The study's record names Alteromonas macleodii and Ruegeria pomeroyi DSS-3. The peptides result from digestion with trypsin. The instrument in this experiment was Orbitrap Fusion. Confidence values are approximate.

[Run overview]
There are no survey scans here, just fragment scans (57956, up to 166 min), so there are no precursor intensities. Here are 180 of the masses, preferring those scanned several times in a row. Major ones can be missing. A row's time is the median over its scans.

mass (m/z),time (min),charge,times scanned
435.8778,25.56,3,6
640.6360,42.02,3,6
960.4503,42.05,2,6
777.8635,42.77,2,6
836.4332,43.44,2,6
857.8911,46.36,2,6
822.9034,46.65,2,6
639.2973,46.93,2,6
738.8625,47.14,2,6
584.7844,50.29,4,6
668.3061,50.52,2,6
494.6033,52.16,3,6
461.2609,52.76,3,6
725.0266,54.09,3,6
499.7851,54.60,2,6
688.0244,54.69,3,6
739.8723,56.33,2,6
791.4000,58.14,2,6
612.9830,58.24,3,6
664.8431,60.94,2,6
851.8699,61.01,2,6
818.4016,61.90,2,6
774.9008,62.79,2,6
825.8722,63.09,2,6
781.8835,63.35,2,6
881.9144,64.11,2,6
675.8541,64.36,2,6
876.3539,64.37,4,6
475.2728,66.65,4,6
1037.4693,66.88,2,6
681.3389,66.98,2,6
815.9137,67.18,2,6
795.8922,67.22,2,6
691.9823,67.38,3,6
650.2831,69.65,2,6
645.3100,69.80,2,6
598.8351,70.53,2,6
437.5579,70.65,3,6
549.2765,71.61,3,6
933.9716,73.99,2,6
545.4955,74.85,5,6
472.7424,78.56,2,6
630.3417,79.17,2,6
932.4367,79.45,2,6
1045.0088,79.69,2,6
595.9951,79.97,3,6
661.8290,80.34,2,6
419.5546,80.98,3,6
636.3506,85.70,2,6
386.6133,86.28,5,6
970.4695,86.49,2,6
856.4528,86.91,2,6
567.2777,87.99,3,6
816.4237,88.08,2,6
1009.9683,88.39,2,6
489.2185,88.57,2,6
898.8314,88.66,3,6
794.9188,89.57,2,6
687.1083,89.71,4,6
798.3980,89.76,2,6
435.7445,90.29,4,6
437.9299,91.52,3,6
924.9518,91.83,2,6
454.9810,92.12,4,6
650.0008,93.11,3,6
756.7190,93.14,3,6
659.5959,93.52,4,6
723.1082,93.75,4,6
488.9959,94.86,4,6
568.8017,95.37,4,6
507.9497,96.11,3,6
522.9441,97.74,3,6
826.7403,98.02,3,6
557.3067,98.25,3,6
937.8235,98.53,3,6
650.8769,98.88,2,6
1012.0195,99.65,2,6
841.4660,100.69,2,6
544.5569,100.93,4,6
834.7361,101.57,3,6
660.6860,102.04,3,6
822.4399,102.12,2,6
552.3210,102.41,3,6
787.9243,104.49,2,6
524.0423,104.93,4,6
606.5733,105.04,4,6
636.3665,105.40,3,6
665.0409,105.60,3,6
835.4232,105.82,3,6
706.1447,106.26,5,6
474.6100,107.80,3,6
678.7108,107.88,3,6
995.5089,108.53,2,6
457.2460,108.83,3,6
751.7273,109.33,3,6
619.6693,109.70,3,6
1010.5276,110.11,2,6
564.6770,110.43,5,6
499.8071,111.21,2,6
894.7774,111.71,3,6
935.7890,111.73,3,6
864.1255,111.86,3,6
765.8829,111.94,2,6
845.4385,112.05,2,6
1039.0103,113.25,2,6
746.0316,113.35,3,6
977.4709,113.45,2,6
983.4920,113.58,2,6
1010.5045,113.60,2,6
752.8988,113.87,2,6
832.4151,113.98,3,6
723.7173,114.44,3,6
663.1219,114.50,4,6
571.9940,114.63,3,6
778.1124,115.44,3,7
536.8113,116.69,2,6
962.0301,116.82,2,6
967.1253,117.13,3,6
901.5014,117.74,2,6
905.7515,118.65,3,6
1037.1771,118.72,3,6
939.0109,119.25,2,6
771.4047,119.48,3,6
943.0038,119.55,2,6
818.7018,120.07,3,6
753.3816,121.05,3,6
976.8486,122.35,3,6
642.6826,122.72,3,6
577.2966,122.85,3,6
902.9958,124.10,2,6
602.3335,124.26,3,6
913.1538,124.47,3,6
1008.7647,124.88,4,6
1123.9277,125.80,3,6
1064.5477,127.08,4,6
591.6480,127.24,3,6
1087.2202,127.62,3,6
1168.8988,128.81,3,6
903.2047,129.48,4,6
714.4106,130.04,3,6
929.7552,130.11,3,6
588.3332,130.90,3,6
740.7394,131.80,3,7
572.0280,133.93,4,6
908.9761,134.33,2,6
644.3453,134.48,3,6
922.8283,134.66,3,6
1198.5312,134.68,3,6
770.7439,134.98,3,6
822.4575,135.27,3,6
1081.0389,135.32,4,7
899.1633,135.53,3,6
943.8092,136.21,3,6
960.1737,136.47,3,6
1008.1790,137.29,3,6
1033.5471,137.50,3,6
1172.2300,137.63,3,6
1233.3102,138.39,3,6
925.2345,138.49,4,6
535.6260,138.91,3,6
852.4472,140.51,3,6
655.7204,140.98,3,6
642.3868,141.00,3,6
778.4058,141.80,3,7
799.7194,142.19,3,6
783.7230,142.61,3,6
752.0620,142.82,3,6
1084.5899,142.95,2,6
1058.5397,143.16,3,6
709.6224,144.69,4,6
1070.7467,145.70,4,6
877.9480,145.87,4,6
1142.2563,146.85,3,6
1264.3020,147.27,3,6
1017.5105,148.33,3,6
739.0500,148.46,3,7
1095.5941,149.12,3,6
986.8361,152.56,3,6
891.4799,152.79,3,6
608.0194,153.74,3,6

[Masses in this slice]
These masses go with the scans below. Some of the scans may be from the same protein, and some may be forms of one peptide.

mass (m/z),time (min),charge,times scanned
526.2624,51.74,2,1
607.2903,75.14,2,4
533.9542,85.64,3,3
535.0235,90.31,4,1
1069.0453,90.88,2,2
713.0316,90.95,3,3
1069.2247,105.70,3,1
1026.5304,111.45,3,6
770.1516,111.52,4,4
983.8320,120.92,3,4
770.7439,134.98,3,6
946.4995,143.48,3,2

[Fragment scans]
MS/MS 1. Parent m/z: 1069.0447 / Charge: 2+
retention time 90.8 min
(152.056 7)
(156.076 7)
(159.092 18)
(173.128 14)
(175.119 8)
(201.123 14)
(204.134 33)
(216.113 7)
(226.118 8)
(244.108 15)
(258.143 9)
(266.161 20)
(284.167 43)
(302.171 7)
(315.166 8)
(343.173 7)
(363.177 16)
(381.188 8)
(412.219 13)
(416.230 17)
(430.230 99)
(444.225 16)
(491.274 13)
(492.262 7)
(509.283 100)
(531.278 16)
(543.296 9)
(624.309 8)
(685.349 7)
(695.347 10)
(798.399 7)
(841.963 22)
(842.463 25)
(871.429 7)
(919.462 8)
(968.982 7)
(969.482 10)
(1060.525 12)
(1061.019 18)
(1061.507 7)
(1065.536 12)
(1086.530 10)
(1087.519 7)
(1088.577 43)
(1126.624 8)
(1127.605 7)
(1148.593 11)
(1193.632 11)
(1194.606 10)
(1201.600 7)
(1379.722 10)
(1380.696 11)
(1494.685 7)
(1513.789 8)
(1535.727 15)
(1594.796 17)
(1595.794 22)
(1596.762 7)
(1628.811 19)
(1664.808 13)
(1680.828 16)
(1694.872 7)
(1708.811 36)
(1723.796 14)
Peptide candidates:
1. TVGWVSQWKEQLADPQHK (prob. 0.99)
From: Citrate synthase (gltA, Q5LRH1)
Ion assignments:
m/z 159.09: W immonium
m/z 173.13: a2
m/z 201.12: b2
m/z 258.14: b3
m/z 266.16: y2-H2O
m/z 284.17: y2
m/z 315.17: int(VSQ)
m/z 363.18: int(PQH)
m/z 416.23: a4
m/z 444.23: b4
m/z 491.27: y4-H2O
m/z 492.26: y4-NH3
m/z 509.28: y4
m/z 543.30: b5
m/z 624.31: y5
m/z 695.35: y6
m/z 919.46: y8-NH3
m/z 968.98: y16 2+
m/z 969.48: y16 2+ isotope
m/z 1060.53: prec-NH3 2+
m/z 1061.02: prec-NH3 2+ isotope
m/z 1065.54: y9
m/z 1193.63: y10
m/z 1201.60: b10
m/z 1379.72: y11
m/z 1513.79: b13
m/z 1594.80: y13
m/z 1595.79: y13 isotope
m/z 1628.81: b14
m/z 1708.81: b15-NH3

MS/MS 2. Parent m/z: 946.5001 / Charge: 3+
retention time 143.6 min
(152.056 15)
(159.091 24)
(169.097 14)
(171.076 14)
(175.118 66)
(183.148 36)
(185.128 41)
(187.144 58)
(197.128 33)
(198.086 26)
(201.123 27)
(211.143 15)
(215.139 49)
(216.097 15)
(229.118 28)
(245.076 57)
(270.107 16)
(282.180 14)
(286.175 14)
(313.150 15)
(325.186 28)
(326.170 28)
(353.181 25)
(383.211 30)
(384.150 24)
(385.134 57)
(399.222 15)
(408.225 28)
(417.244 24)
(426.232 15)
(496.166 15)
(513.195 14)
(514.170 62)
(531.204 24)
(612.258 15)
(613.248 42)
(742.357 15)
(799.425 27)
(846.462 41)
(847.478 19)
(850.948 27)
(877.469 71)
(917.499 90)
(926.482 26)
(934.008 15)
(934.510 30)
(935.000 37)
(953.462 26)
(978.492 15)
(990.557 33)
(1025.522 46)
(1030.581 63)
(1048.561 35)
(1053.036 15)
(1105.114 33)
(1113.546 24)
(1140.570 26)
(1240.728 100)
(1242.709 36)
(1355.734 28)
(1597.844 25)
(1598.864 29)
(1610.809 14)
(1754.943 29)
Peptide candidates:
1. QSADEVLDLLGVENNPILATAKELER (prob. 0.90)
From: Citrate synthase (gltA, Q5LRH1)
Ion assignments:
m/z 175.12: y1
m/z 183.15: int(PI-CO)
m/z 185.13: int(LA)
m/z 198.09: b2-H2O
m/z 201.12: int(EV-CO)
m/z 211.14: int(PI)
m/z 216.10: b2
m/z 229.12: int(EV)
m/z 245.08: int(DE)
m/z 270.11: b3-NH3
m/z 286.18: int(LAT)
m/z 325.19: int(NPI)
m/z 384.15: b4-H2O
m/z 385.13: b4-NH3
m/z 399.22: int(DLLG)
m/z 417.24: y3
m/z 513.20: b5-H2O
m/z 514.17: b5-NH3
m/z 531.20: b5
m/z 612.26: b6-H2O
m/z 613.25: b6-NH3
m/z 799.43: y14 2+
m/z 846.46: y7
m/z 877.47: y16 2+
m/z 917.50: y8
m/z 934.01: y17 2+
m/z 934.51: y17 2+ isotope
m/z 953.46: b9-H2O
m/z 990.56: y18 2+
m/z 1030.58: y9
m/z 1240.73: y11
m/z 1597.84: y14

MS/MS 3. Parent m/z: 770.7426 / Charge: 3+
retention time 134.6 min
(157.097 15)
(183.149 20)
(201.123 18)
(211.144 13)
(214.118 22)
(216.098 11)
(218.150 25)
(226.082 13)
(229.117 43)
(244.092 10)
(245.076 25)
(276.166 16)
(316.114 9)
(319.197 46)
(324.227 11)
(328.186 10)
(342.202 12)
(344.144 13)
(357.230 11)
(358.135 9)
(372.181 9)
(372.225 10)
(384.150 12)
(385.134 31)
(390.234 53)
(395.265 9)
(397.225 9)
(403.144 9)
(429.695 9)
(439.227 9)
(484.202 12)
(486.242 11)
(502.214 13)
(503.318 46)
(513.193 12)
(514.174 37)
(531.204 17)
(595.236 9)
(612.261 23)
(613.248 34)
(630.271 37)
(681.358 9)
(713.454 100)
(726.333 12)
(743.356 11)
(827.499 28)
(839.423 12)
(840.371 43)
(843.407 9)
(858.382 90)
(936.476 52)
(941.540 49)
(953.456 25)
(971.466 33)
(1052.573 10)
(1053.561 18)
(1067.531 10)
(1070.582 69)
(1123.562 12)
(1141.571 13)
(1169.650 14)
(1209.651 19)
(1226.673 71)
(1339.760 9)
Against scan 2, this peptide measures about 527.27 Da lighter. Recurring here: that scan's b2 and b5. Moved by the same mass: scan 2's y7 to 319.20 (y3 here), y8 to 390.23 (y4 here), y9 to 503.32 (y5 here), y11 to 713.45 (y7 here), y14 to 1070.58 (y10 here).
Peptide candidates:
1. QSADEVLDLLGVENNPILATAK (prob. 0.99)
From: Citrate synthase (gltA, Q5LRH1)
Ion assignments:
m/z 157.10: int(GV)
m/z 183.15: int(PI-CO)
m/z 201.12: y2-NH3
m/z 211.14: int(PI)
m/z 216.10: b2
m/z 218.15: y2
m/z 226.08: int(EN-H2O)
m/z 229.12: int(EV)
m/z 244.09: int(EN)
m/z 245.08: int(DE)
m/z 316.11: int(ADE)
m/z 319.20: y3
m/z 324.23: int(PIL)
m/z 328.19: int(VLD)
m/z 342.20: int(EVL)
m/z 344.14: int(DEV)
m/z 357.23: y7 2+
m/z 358.14: int(ENN)
m/z 372.23: y4-H2O
m/z 384.15: b4-H2O
m/z 385.13: b4-NH3
m/z 390.23: y4
m/z 395.27: int(PILA)
m/z 403.14: int(SADE)
m/z 439.23: int(NNPI)
m/z 503.32: y5
m/z 513.19: b5-H2O
m/z 514.17: b5-NH3
m/z 531.20: b5
m/z 612.26: b6-H2O
m/z 613.25: b6-NH3
m/z 630.27: b6
m/z 713.45: y7
m/z 726.33: b7-NH3
m/z 743.36: b7
m/z 827.50: y8
m/z 840.37: b8-H2O
m/z 858.38: b8
m/z 941.54: y9
m/z 953.46: b9-H2O
m/z 971.47: b9
m/z 1052.57: y10-H2O
m/z 1053.56: y10-NH3
m/z 1067.53: b10-NH3
m/z 1070.58: y10
m/z 1123.56: b11-H2O
m/z 1141.57: b11
m/z 1169.65: y11
m/z 1209.65: y12-NH3
m/z 1226.67: y12
m/z 1339.76: y13

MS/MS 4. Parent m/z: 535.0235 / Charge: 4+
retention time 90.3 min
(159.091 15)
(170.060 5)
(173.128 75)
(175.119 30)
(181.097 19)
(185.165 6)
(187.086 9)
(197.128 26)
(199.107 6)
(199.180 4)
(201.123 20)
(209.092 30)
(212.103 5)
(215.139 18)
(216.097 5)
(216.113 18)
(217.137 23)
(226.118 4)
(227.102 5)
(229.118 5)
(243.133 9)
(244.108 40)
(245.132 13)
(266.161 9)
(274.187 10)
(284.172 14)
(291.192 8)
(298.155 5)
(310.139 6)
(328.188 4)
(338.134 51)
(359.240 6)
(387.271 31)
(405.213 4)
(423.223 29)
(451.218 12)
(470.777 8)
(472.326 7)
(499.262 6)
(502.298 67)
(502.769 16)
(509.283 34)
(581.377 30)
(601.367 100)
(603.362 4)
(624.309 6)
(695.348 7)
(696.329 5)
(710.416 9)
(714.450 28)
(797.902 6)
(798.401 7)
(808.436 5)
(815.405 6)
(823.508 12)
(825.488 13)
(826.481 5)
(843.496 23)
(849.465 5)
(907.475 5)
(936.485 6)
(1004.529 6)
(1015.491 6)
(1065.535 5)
Same neutral mass as scan 1, in a different charge state and at about the same time. Shared peaks include that scan's b2, y2, y4, y5, y6 and y9.
Peptide candidates:
1. TVGWVSQWKEQLADPQHK (prob. 0.99)
From: Citrate synthase (gltA, Q5LRH1)
Ion assignments:
m/z 159.09: W immonium
m/z 173.13: a2
m/z 201.12: b2
m/z 266.16: y2-H2O
m/z 284.17: y2
m/z 509.28: y4
m/z 624.31: y5
m/z 695.35: y6
m/z 797.90: y13 2+
m/z 798.40: y13 2+ isotope
m/z 808.44: y7
m/z 936.49: y8
m/z 1065.54: y9
Another precursor seems to contribute: EPEIVDLVR [z=2] - y1 175.12, b2 227.10, y2 274.19, y3 387.27, y4 502.30, y5 601.37, y6 714.45, y7 843.50

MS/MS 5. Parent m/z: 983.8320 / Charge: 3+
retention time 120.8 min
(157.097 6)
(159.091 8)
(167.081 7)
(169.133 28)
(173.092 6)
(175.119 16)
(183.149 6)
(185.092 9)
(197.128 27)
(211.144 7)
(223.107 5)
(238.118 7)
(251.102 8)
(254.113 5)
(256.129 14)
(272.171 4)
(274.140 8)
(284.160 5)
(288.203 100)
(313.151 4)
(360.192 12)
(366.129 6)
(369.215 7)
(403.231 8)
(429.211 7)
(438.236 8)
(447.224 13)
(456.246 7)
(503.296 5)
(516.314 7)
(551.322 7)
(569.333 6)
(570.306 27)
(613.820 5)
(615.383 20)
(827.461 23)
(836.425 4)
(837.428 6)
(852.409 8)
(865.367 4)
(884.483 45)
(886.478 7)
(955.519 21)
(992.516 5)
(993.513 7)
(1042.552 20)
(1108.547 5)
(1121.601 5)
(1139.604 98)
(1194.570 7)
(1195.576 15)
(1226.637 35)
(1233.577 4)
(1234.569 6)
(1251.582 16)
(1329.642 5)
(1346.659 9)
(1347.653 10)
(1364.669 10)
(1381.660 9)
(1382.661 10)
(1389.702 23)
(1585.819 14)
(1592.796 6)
Peptide candidates:
1. TATLSLNGQSYDLPVYSPSAGPDVIDIR (prob. 0.99)
From: Citrate synthase (gltA, Q5LRH1)
Ion assignments:
m/z 157.10: int(SP-CO)
m/z 167.08: int(SP-H2O)
m/z 169.13: int(PV-CO)
m/z 173.09: b2
m/z 175.12: y1
m/z 183.15: int(LP-CO)
m/z 185.09: int(SP)
m/z 197.13: int(PV)
m/z 211.14: int(LP)
m/z 223.11: int(SY-CO)
m/z 251.10: int(SY)
m/z 256.13: b3-H2O
m/z 274.14: b3
m/z 288.20: y2
m/z 313.15: int(PSAG)
m/z 360.19: int(PVY)
m/z 366.13: int(SYD)
m/z 369.22: b4-H2O
m/z 403.23: y3
m/z 447.22: int(PVYS)
m/z 456.25: b5-H2O
m/z 516.31: y4
m/z 569.33: b6-H2O
m/z 570.31: y11 2+
m/z 613.82: y12 2+
m/z 615.38: y5
m/z 827.46: y7
m/z 884.48: y8
m/z 955.52: y9
m/z 1042.55: y10
m/z 1121.60: y11-H2O
m/z 1139.60: y11
m/z 1226.64: y12
m/z 1233.58: b12-H2O
m/z 1234.57: b12-NH3
m/z 1251.58: b12
m/z 1346.66: b13-H2O
m/z 1347.65: b13-NH3
m/z 1364.67: b13
m/z 1389.70: y13
m/z 1585.82: y15

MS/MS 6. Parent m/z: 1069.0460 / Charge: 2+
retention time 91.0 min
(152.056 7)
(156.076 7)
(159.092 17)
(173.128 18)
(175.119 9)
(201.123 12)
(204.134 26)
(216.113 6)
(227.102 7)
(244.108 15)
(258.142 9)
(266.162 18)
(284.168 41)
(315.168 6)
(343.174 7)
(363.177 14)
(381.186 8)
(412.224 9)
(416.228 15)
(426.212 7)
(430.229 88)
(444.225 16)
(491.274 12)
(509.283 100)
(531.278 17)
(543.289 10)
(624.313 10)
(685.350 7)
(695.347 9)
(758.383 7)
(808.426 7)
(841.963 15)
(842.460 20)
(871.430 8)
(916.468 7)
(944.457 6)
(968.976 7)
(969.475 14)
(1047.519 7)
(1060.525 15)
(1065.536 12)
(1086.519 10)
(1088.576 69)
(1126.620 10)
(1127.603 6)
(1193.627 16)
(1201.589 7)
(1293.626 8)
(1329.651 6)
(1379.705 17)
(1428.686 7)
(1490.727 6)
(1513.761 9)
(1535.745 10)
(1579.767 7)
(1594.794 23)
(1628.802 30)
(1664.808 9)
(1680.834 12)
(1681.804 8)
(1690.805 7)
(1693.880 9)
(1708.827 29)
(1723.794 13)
The same precursor as scan 1 and at about the same time. The peaks in common include that scan's y4, y5, y6, y9, y10, y11, y13 and y16 2+.
Peptide candidates:
1. TVGWVSQWKEQLADPQHK (prob. 0.99)
From: Citrate synthase (gltA, Q5LRH1)
Ion assignments:
m/z 159.09: W immonium
m/z 173.13: a2
m/z 201.12: b2
m/z 216.11: int(GW-CO)
m/z 244.11: int(GW)
m/z 258.14: b3
m/z 266.16: y2-H2O
m/z 284.17: y2
m/z 315.17: int(VSQ)
m/z 343.17: int(VGW)
m/z 363.18: int(PQH)
m/z 412.22: y3
m/z 416.23: a4
m/z 426.21: b4-H2O
m/z 444.23: b4
m/z 491.27: y4-H2O
m/z 509.28: y4
m/z 543.29: b5
m/z 624.31: y5
m/z 695.35: y6
m/z 758.38: b7
m/z 808.43: y7
m/z 916.47: a8
m/z 944.46: b8
m/z 968.98: y16 2+
m/z 969.48: y16 2+ isotope
m/z 1047.52: y9-H2O
m/z 1060.53: prec-NH3 2+
m/z 1065.54: y9
m/z 1193.63: y10
m/z 1201.59: b10
m/z 1329.65: b11
m/z 1379.71: y11
m/z 1490.73: y12-NH3
m/z 1513.76: b13
m/z 1594.79: y13
m/z 1628.80: b14
m/z 1693.88: y14
m/z 1708.83: b15-NH3

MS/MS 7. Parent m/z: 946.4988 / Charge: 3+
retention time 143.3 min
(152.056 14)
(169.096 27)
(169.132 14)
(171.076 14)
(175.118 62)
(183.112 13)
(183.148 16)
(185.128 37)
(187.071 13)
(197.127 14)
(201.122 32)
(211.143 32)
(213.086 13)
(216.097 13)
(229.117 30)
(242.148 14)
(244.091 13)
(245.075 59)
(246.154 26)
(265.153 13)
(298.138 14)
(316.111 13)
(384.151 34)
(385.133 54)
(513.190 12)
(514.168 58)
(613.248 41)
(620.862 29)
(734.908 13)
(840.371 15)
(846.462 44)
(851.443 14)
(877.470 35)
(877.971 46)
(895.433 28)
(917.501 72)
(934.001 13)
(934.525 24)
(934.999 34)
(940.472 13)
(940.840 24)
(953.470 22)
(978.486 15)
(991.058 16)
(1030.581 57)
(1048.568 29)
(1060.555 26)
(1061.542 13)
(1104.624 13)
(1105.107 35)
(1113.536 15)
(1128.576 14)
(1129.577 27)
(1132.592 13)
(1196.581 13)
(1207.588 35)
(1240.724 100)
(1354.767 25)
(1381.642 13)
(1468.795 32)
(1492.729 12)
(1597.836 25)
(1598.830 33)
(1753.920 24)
Same precursor as scan 2 and at about the same time. Recurring here: scan 2's y1, y7, y8, y9, y11, y14, y16 2+ and y17 2+.
Peptide candidates:
1. QSADEVLDLLGVENNPILATAKELER (prob. 0.90)
From: Citrate synthase (gltA, Q5LRH1)
Ion assignments:
m/z 175.12: y1
m/z 183.15: int(PI-CO)
m/z 185.13: int(LA)
m/z 187.07: int(AD)
m/z 201.12: int(EV-CO)
m/z 211.14: int(PI)
m/z 216.10: b2
m/z 229.12: int(EV)
m/z 244.09: int(EN)
m/z 245.08: int(DE)
m/z 316.11: int(ADE)
m/z 384.15: b4-H2O
m/z 385.13: b4-NH3
m/z 513.19: b5-H2O
m/z 514.17: b5-NH3
m/z 613.25: b6-NH3
m/z 620.86: y11 2+
m/z 734.91: y13 2+
m/z 840.37: b8-H2O
m/z 846.46: y7
m/z 877.47: y16 2+
m/z 877.97: y16 2+ isotope
m/z 917.50: y8
m/z 934.00: y17 2+
m/z 940.84: prec-NH3 3+
m/z 953.47: b9-H2O
m/z 1030.58: y9
m/z 1104.62: y20 2+
m/z 1240.72: y11
m/z 1354.77: y12
m/z 1468.80: y13
m/z 1597.84: y14
m/z 1598.83: y14 isotope
m/z 1753.92: y16

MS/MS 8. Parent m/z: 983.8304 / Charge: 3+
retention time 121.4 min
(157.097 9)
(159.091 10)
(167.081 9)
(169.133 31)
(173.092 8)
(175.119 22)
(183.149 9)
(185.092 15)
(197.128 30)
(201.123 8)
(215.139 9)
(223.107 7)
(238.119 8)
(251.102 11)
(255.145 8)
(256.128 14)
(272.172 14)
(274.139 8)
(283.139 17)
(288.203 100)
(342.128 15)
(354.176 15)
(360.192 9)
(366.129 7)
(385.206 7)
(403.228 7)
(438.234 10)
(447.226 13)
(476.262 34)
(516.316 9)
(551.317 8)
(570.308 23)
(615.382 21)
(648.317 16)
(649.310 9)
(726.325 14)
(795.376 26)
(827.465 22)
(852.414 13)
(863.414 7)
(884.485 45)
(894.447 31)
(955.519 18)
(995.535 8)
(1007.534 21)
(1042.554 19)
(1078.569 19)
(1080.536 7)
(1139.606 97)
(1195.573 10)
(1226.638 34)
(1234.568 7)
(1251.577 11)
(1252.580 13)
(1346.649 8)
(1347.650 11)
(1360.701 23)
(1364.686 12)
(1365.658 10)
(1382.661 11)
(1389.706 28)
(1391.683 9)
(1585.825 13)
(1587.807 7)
Same precursor as scan 5. The peaks in common include that scan's y8, y9, y10, y11, y11 2+, y12, y13 and y15.
Peptide candidates:
1. TATLSLNGQSYDLPVYSPSAGPDVIDIR (prob. 0.99)
From: Citrate synthase (gltA, Q5LRH1)
Ion assignments:
m/z 157.10: int(SP-CO)
m/z 167.08: int(SP-H2O)
m/z 169.13: int(PV-CO)
m/z 173.09: b2
m/z 175.12: y1
m/z 185.09: int(SP)
m/z 197.13: int(PV)
m/z 201.12: int(LS)
m/z 215.14: int(TL)
m/z 223.11: int(SY-CO)
m/z 251.10: int(SY)
m/z 256.13: b3-H2O
m/z 274.14: b3
m/z 288.20: y2
m/z 360.19: int(PVY)
m/z 366.13: int(SYD)
m/z 403.23: y3
m/z 447.23: int(PVYS)
m/z 516.32: y4
m/z 570.31: y11 2+
m/z 615.38: y5
m/z 827.47: y7
m/z 884.49: y8
m/z 955.52: y9
m/z 1042.55: y10
m/z 1139.61: y11
m/z 1226.64: y12
m/z 1234.57: b12-NH3
m/z 1251.58: b12
m/z 1252.58: b12 isotope
m/z 1346.65: b13-H2O
m/z 1347.65: b13-NH3
m/z 1364.69: b13
m/z 1389.71: y13
m/z 1585.83: y15
Another precursor seems to contribute: LEGEAVTYPSLSPEDPGQAIVFGDGFPR [z=3] - y2 272.17, y4 476.26, y7 795.38, b8 863.41, y8 894.45, y9 1007.53, y10 1078.57, y13 1360.70

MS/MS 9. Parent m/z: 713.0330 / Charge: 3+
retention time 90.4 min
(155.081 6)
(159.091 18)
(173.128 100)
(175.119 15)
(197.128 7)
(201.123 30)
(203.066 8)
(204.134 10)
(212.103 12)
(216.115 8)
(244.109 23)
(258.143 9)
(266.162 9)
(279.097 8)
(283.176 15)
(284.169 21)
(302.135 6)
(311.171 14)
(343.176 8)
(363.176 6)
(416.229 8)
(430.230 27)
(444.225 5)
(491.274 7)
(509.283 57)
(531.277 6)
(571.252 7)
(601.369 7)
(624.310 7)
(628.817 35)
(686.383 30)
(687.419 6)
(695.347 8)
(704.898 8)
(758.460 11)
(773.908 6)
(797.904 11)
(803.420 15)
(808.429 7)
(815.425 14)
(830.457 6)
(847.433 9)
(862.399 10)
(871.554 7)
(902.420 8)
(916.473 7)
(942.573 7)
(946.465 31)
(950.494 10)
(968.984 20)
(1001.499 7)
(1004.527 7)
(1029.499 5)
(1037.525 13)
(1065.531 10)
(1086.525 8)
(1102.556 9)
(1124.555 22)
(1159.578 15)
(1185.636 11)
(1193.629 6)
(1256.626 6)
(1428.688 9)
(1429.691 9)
The same neutral mass as scan 6, at another charge. Shared peaks include scan 6's y2, y4, y5, y6, y7, y9, y10 and y16 2+.
Peptide candidates:
1. TVGWVSQWKEQLADPQHK (prob. 0.99)
From: Citrate synthase (gltA, Q5LRH1)
Ion assignments:
m/z 159.09: W immonium
m/z 173.13: a2
m/z 201.12: b2
m/z 258.14: b3
m/z 266.16: y2-H2O
m/z 284.17: y2
m/z 343.18: int(VGW)
m/z 363.18: int(PQH)
m/z 416.23: a4
m/z 444.23: b4
m/z 491.27: y4-H2O
m/z 509.28: y4
m/z 624.31: y5
m/z 695.35: y6
m/z 797.90: y13 2+
m/z 808.43: y7
m/z 847.43: y14 2+
m/z 968.98: y16 2+
m/z 1065.53: y9
m/z 1193.63: y10
Another precursor seems to contribute: SDVSSFSDAELLR [z=2] - y1 175.12, b2 203.07, b3 302.14, y5 601.37, y7 803.42, y8 950.49, y9 1037.53, y10 1124.56

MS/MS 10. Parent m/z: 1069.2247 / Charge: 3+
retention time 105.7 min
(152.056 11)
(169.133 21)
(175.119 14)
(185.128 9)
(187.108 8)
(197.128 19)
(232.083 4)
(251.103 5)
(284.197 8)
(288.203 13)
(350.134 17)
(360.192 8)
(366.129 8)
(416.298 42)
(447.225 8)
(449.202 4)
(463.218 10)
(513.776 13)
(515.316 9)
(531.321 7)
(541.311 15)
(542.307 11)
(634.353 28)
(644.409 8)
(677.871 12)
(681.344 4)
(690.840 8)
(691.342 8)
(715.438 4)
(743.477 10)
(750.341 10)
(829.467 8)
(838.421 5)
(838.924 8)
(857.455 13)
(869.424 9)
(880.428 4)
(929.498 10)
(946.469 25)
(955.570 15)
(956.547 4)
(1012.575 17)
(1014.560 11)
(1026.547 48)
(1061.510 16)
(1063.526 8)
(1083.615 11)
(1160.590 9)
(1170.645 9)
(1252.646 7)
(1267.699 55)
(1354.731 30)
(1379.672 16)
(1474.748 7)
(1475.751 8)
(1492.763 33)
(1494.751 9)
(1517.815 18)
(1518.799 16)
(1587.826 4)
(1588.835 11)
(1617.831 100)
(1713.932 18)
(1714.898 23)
Peptide candidates:
1. KTATLSLNGQSYDLPVYSPSAGPDVIDIRK (prob. 0.99)
From: Citrate synthase (gltA, Q5LRH1)
Ion assignments:
m/z 169.13: int(PV-CO)
m/z 197.13: int(PV)
m/z 251.10: int(SY)
m/z 360.19: int(PVY)
m/z 366.13: int(SYD)
m/z 416.30: y3
m/z 447.23: int(PVYS)
m/z 515.32: b5
m/z 531.32: y4
m/z 542.31: y10 2+
m/z 634.35: y12 2+
m/z 644.41: y5
m/z 677.87: y13 2+
m/z 681.34: b13-H2O 2+
m/z 715.44: b7
m/z 743.48: y6
m/z 829.47: b8
m/z 857.46: y16 2+
m/z 955.57: y8
m/z 1012.58: y9
m/z 1014.56: b10
m/z 1083.62: y10
m/z 1160.59: y21 2+
m/z 1170.65: y11
m/z 1267.70: y12
m/z 1354.73: y13
m/z 1379.67: b13
m/z 1474.75: b14-H2O
m/z 1475.75: b14-NH3
m/z 1492.76: b14
m/z 1517.82: y14
m/z 1713.93: y16

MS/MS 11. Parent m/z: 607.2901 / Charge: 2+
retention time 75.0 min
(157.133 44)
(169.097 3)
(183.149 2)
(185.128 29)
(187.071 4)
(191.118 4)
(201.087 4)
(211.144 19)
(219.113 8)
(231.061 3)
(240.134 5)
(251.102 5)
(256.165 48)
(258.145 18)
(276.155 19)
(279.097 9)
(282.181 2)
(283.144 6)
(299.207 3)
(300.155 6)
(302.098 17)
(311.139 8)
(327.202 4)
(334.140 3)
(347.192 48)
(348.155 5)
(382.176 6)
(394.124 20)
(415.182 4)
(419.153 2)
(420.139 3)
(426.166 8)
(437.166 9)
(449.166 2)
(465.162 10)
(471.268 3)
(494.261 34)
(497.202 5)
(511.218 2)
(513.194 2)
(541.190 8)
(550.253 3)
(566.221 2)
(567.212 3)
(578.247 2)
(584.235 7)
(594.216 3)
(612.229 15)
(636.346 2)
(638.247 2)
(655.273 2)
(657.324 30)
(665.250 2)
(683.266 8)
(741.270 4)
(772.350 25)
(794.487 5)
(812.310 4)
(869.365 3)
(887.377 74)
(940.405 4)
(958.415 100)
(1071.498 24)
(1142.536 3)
Peptide candidates:
1. AALADDYFAEK (prob. 0.99)
From: Citrate synthase (gltA, Q5LRH1)
Ion assignments:
m/z 157.13: int(AL-CO)
m/z 185.13: int(AL)
m/z 187.07: int(AD)
m/z 191.12: int(FA-CO)
m/z 201.09: int(AE)
m/z 219.11: int(FA)
m/z 231.06: int(DD)
m/z 251.10: int(DY-CO)
m/z 256.17: b3
m/z 258.15: y2-H2O
m/z 276.16: y2
m/z 279.10: int(DY)
m/z 283.14: int(YF-CO)
m/z 299.21: a4
m/z 300.16: int(LAD)
m/z 302.10: int(ADD)
m/z 311.14: int(YF)
m/z 327.20: b4
m/z 347.19: y3
m/z 348.16: int(FAE)
m/z 382.18: int(YFA)
m/z 394.12: int(DDY)
m/z 415.18: int(LADD)
m/z 426.17: int(DYF)
m/z 465.16: int(ADDY)
m/z 494.26: y4
m/z 497.20: int(DYFA)
m/z 511.22: int(YFAE)
m/z 541.19: int(DDYF)
m/z 657.32: y5
m/z 772.35: y6
m/z 869.37: y7-H2O
m/z 887.38: y7
m/z 940.41: y8-H2O
m/z 958.42: y8
m/z 1071.50: y9
m/z 1142.54: y10

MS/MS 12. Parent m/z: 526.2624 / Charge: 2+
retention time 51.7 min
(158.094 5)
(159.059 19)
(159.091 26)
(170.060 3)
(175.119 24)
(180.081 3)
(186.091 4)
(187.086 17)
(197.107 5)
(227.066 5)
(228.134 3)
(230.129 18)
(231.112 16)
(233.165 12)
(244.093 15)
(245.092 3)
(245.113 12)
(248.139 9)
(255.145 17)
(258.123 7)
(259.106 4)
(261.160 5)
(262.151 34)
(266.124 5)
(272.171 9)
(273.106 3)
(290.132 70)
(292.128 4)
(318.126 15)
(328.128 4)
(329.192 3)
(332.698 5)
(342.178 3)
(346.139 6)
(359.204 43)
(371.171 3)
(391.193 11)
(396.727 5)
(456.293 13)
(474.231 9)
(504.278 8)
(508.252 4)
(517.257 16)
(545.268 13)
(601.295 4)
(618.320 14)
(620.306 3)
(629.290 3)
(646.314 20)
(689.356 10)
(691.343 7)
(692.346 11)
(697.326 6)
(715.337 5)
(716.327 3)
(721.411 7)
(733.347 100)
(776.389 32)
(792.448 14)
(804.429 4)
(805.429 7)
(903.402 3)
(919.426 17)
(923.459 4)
Peptide candidates:
1. QFSANIESR (prob. 0.99)
From: Peptide O-xylosyltransferase (SPO0035, Q5LWI5)
Ion assignments:
m/z 158.09: y1-NH3
m/z 175.12: y1
m/z 248.14: a2
m/z 258.12: b2-H2O
m/z 259.11: b2-NH3
m/z 262.15: y2
m/z 346.14: b3-NH3
m/z 391.19: y3
m/z 504.28: y4
m/z 517.26: prec-H2O 2+
m/z 601.30: y5-NH3
m/z 618.32: y5
m/z 689.36: y6
m/z 776.39: y7
m/z 923.46: y8
Another precursor seems to contribute: MWSTADSPR [z=2] - y2 272.17, b2 318.13, y3 359.20, y4 474.23, y5 545.27, y6 646.31, y7 733.35, y8 919.43

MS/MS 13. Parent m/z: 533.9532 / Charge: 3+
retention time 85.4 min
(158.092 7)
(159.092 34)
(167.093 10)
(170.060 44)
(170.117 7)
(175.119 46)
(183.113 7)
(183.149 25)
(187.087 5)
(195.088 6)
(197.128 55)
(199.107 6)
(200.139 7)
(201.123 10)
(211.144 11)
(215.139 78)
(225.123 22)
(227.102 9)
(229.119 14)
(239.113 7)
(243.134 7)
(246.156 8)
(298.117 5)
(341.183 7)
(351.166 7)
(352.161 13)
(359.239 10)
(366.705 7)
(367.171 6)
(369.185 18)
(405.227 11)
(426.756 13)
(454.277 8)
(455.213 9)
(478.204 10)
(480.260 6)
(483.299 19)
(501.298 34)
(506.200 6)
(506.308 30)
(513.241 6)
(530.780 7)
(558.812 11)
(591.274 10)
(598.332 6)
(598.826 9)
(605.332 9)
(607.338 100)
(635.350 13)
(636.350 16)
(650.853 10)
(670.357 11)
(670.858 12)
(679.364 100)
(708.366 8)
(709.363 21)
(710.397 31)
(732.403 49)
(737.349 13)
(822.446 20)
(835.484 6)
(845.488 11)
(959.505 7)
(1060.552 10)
Peptide candidates:
1. EIGSPDRIPEFIAR (prob. 0.99)
From: Citrate synthase (gltA, Q5LRH1)
Ion assignments:
m/z 158.09: y1-NH3
m/z 175.12: y1
m/z 183.15: int(IP-CO)
m/z 199.11: int(PE-CO)
m/z 211.14: int(IP)
m/z 215.14: a2
m/z 225.12: b2-H2O
m/z 227.10: int(PE)
m/z 243.13: b2
m/z 246.16: y2
m/z 359.24: y3
m/z 366.71: y6 2+
m/z 369.19: b7-H2O 2+
m/z 501.30: y8 2+
m/z 506.31: y4
m/z 558.81: y9 2+
m/z 598.33: y10-H2O 2+
m/z 598.83: y10-NH3 2+
m/z 607.34: y10 2+
m/z 635.35: y5
m/z 650.85: y11 2+
m/z 670.36: y12-H2O 2+
m/z 670.86: y12-H2O 2+ isotope
m/z 679.36: y12 2+
m/z 708.37: int(PDRIPE)
m/z 732.40: y6
m/z 845.49: y7

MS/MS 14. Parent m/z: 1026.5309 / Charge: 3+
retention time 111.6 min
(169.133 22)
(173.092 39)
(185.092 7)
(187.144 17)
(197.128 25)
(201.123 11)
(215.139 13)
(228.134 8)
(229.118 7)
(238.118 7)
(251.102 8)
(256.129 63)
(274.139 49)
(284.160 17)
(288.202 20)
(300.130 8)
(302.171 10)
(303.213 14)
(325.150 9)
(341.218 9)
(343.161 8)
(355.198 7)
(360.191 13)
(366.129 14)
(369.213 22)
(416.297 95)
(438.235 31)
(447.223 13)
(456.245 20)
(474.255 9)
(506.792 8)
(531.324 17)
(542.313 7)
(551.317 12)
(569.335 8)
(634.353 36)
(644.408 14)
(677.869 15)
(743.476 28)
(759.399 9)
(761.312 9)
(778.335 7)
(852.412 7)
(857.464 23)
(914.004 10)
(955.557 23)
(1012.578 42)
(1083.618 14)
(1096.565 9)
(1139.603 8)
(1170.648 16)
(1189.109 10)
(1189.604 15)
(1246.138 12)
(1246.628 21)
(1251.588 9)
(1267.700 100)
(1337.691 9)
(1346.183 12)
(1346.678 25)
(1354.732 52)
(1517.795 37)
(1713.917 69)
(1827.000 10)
Relative to scan 10, this peptide measures about 128.08 Da lighter. The peaks in common include that scan's y11, y12, y12 2+, y13, y13 2+, y14, y16 and y16 2+. Shifted by that mass, divided by the ion's charge: that scan's b13 to 1251.59 (b12 here), y21 2+ to 1096.57 (y20 2+ here).
Peptide candidates:
1. TATLSLNGQSYDLPVYSPSAGPDVIDIRK (prob. 0.99)
From: Citrate synthase (gltA, Q5LRH1)
Ion assignments:
m/z 169.13: int(PV-CO)
m/z 173.09: b2
m/z 185.09: int(SP)
m/z 187.14: int(TL-CO)
m/z 197.13: int(PV)
m/z 201.12: int(LS)
m/z 215.14: int(TL)
m/z 228.13: int(LN)
m/z 229.12: int(DL)
m/z 251.10: int(SY)
m/z 256.13: b3-H2O
m/z 274.14: b3
m/z 284.16: int(TLS-H2O)
m/z 300.13: int(NGQ)
m/z 302.17: int(TLS)
m/z 303.21: y2
m/z 343.16: int(SPSA)
m/z 360.19: int(PVY)
m/z 366.13: int(SYD)
m/z 369.21: b4-H2O
m/z 416.30: y3
m/z 447.22: int(PVYS)
m/z 456.25: b5-H2O
m/z 474.26: b5
m/z 506.79: y9 2+
m/z 531.32: y4
m/z 542.31: y10 2+
m/z 569.34: b6-H2O
m/z 634.35: y12 2+
m/z 644.41: y5
m/z 677.87: y13 2+
m/z 743.48: y6
m/z 759.40: y14 2+
m/z 857.46: y16 2+
m/z 914.00: y17 2+
m/z 955.56: y8
m/z 1012.58: y9
m/z 1083.62: y10
m/z 1096.57: y20 2+
m/z 1170.65: y11
m/z 1189.11: y22 2+
m/z 1189.60: y22 2+ isotope
m/z 1251.59: b12
m/z 1267.70: y12
m/z 1346.18: y25 2+
m/z 1346.68: y25 2+ isotope
m/z 1354.73: y13
m/z 1517.80: y14
m/z 1713.92: y16
m/z 1827.00: y17

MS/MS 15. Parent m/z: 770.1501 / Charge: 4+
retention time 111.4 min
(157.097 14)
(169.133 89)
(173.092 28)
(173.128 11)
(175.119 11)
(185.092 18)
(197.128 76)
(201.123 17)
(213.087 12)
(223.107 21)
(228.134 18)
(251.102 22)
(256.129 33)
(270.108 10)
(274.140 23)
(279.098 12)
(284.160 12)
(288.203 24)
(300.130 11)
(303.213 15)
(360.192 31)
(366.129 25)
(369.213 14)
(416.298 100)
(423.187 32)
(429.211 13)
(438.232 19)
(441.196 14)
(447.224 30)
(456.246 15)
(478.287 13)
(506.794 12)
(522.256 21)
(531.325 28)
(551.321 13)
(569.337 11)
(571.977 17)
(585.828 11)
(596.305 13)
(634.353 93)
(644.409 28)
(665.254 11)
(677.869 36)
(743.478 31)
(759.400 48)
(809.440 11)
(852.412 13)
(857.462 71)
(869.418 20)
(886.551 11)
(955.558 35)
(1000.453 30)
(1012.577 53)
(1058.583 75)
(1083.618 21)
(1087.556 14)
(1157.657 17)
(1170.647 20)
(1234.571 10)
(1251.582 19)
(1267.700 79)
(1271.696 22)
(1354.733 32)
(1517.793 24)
Same neutral mass as scan 14, at another charge and at about the same time. Recurring here: that scan's y11, y12, y12 2+, y13, y13 2+, y14, y14 2+ and y16 2+.
Peptide candidates:
1. TATLSLNGQSYDLPVYSPSAGPDVIDIRK (prob. 0.99)
From: Citrate synthase (gltA, Q5LRH1)
Ion assignments:
m/z 157.10: int(SP-CO)
m/z 169.13: int(PV-CO)
m/z 173.09: b2
m/z 173.13: int(LS-CO)
m/z 185.09: int(SP)
m/z 197.13: int(PV)
m/z 201.12: int(LS)
m/z 213.09: int(PD)
m/z 223.11: int(SY-CO)
m/z 228.13: int(LN)
m/z 251.10: int(SY)
m/z 256.13: b3-H2O
m/z 270.11: int(GPD)
m/z 274.14: b3
m/z 279.10: int(YD)
m/z 300.13: int(NGQ)
m/z 303.21: y2
m/z 360.19: int(PVY)
m/z 366.13: int(SYD)
m/z 369.21: b4-H2O
m/z 416.30: y3
m/z 447.22: int(PVYS)
m/z 456.25: b5-H2O
m/z 478.29: y8 2+
m/z 506.79: y9 2+
m/z 531.33: y4
m/z 571.98: y16 3+
m/z 585.83: y11 2+
m/z 634.35: y12 2+
m/z 644.41: y5
m/z 677.87: y13 2+
m/z 743.48: y6
m/z 759.40: y14 2+
m/z 857.46: y16 2+
m/z 955.56: y8
m/z 1012.58: y9
m/z 1083.62: y10
m/z 1087.56: y20-H2O 2+
m/z 1170.65: y11
m/z 1251.58: b12
m/z 1267.70: y12
m/z 1354.73: y13
m/z 1517.79: y14

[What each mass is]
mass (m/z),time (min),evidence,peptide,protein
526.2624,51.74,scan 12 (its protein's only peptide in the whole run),QFSANIESR,Peptide O-xylosyltransferase (Q5LWI5) (rests on one peptide)
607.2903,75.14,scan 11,AALADDYFAEK,gltA
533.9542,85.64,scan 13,EIGSPDRIPEFIAR,gltA
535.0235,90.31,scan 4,TVGWVSQWKEQLADPQHK,gltA
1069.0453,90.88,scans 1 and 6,TVGWVSQWKEQLADPQHK,gltA
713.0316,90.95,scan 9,TVGWVSQWKEQLADPQHK,gltA
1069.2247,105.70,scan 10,KTATLSLNGQSYDLPVYSPSAGPDVIDIRK,gltA
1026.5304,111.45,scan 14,TATLSLNGQSYDLPVYSPSAGPDVIDIRK,gltA
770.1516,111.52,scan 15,TATLSLNGQSYDLPVYSPSAGPDVIDIRK,gltA
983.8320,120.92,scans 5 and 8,TATLSLNGQSYDLPVYSPSAGPDVIDIR,gltA
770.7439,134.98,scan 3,QSADEVLDLLGVENNPILATAK,gltA
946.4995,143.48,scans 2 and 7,QSADEVLDLLGVENNPILATAKELER,gltA

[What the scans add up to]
- Scans 1, 2, 3, 4, 5, 6, 7, 8, 9, 10, 11, 13, 14 and 15: 8 peptides of Citrate synthase (gltA, Q5LRH1). These scans cover residues 6-35, 280-293, 323-359 and 392-409 of its 431 residues.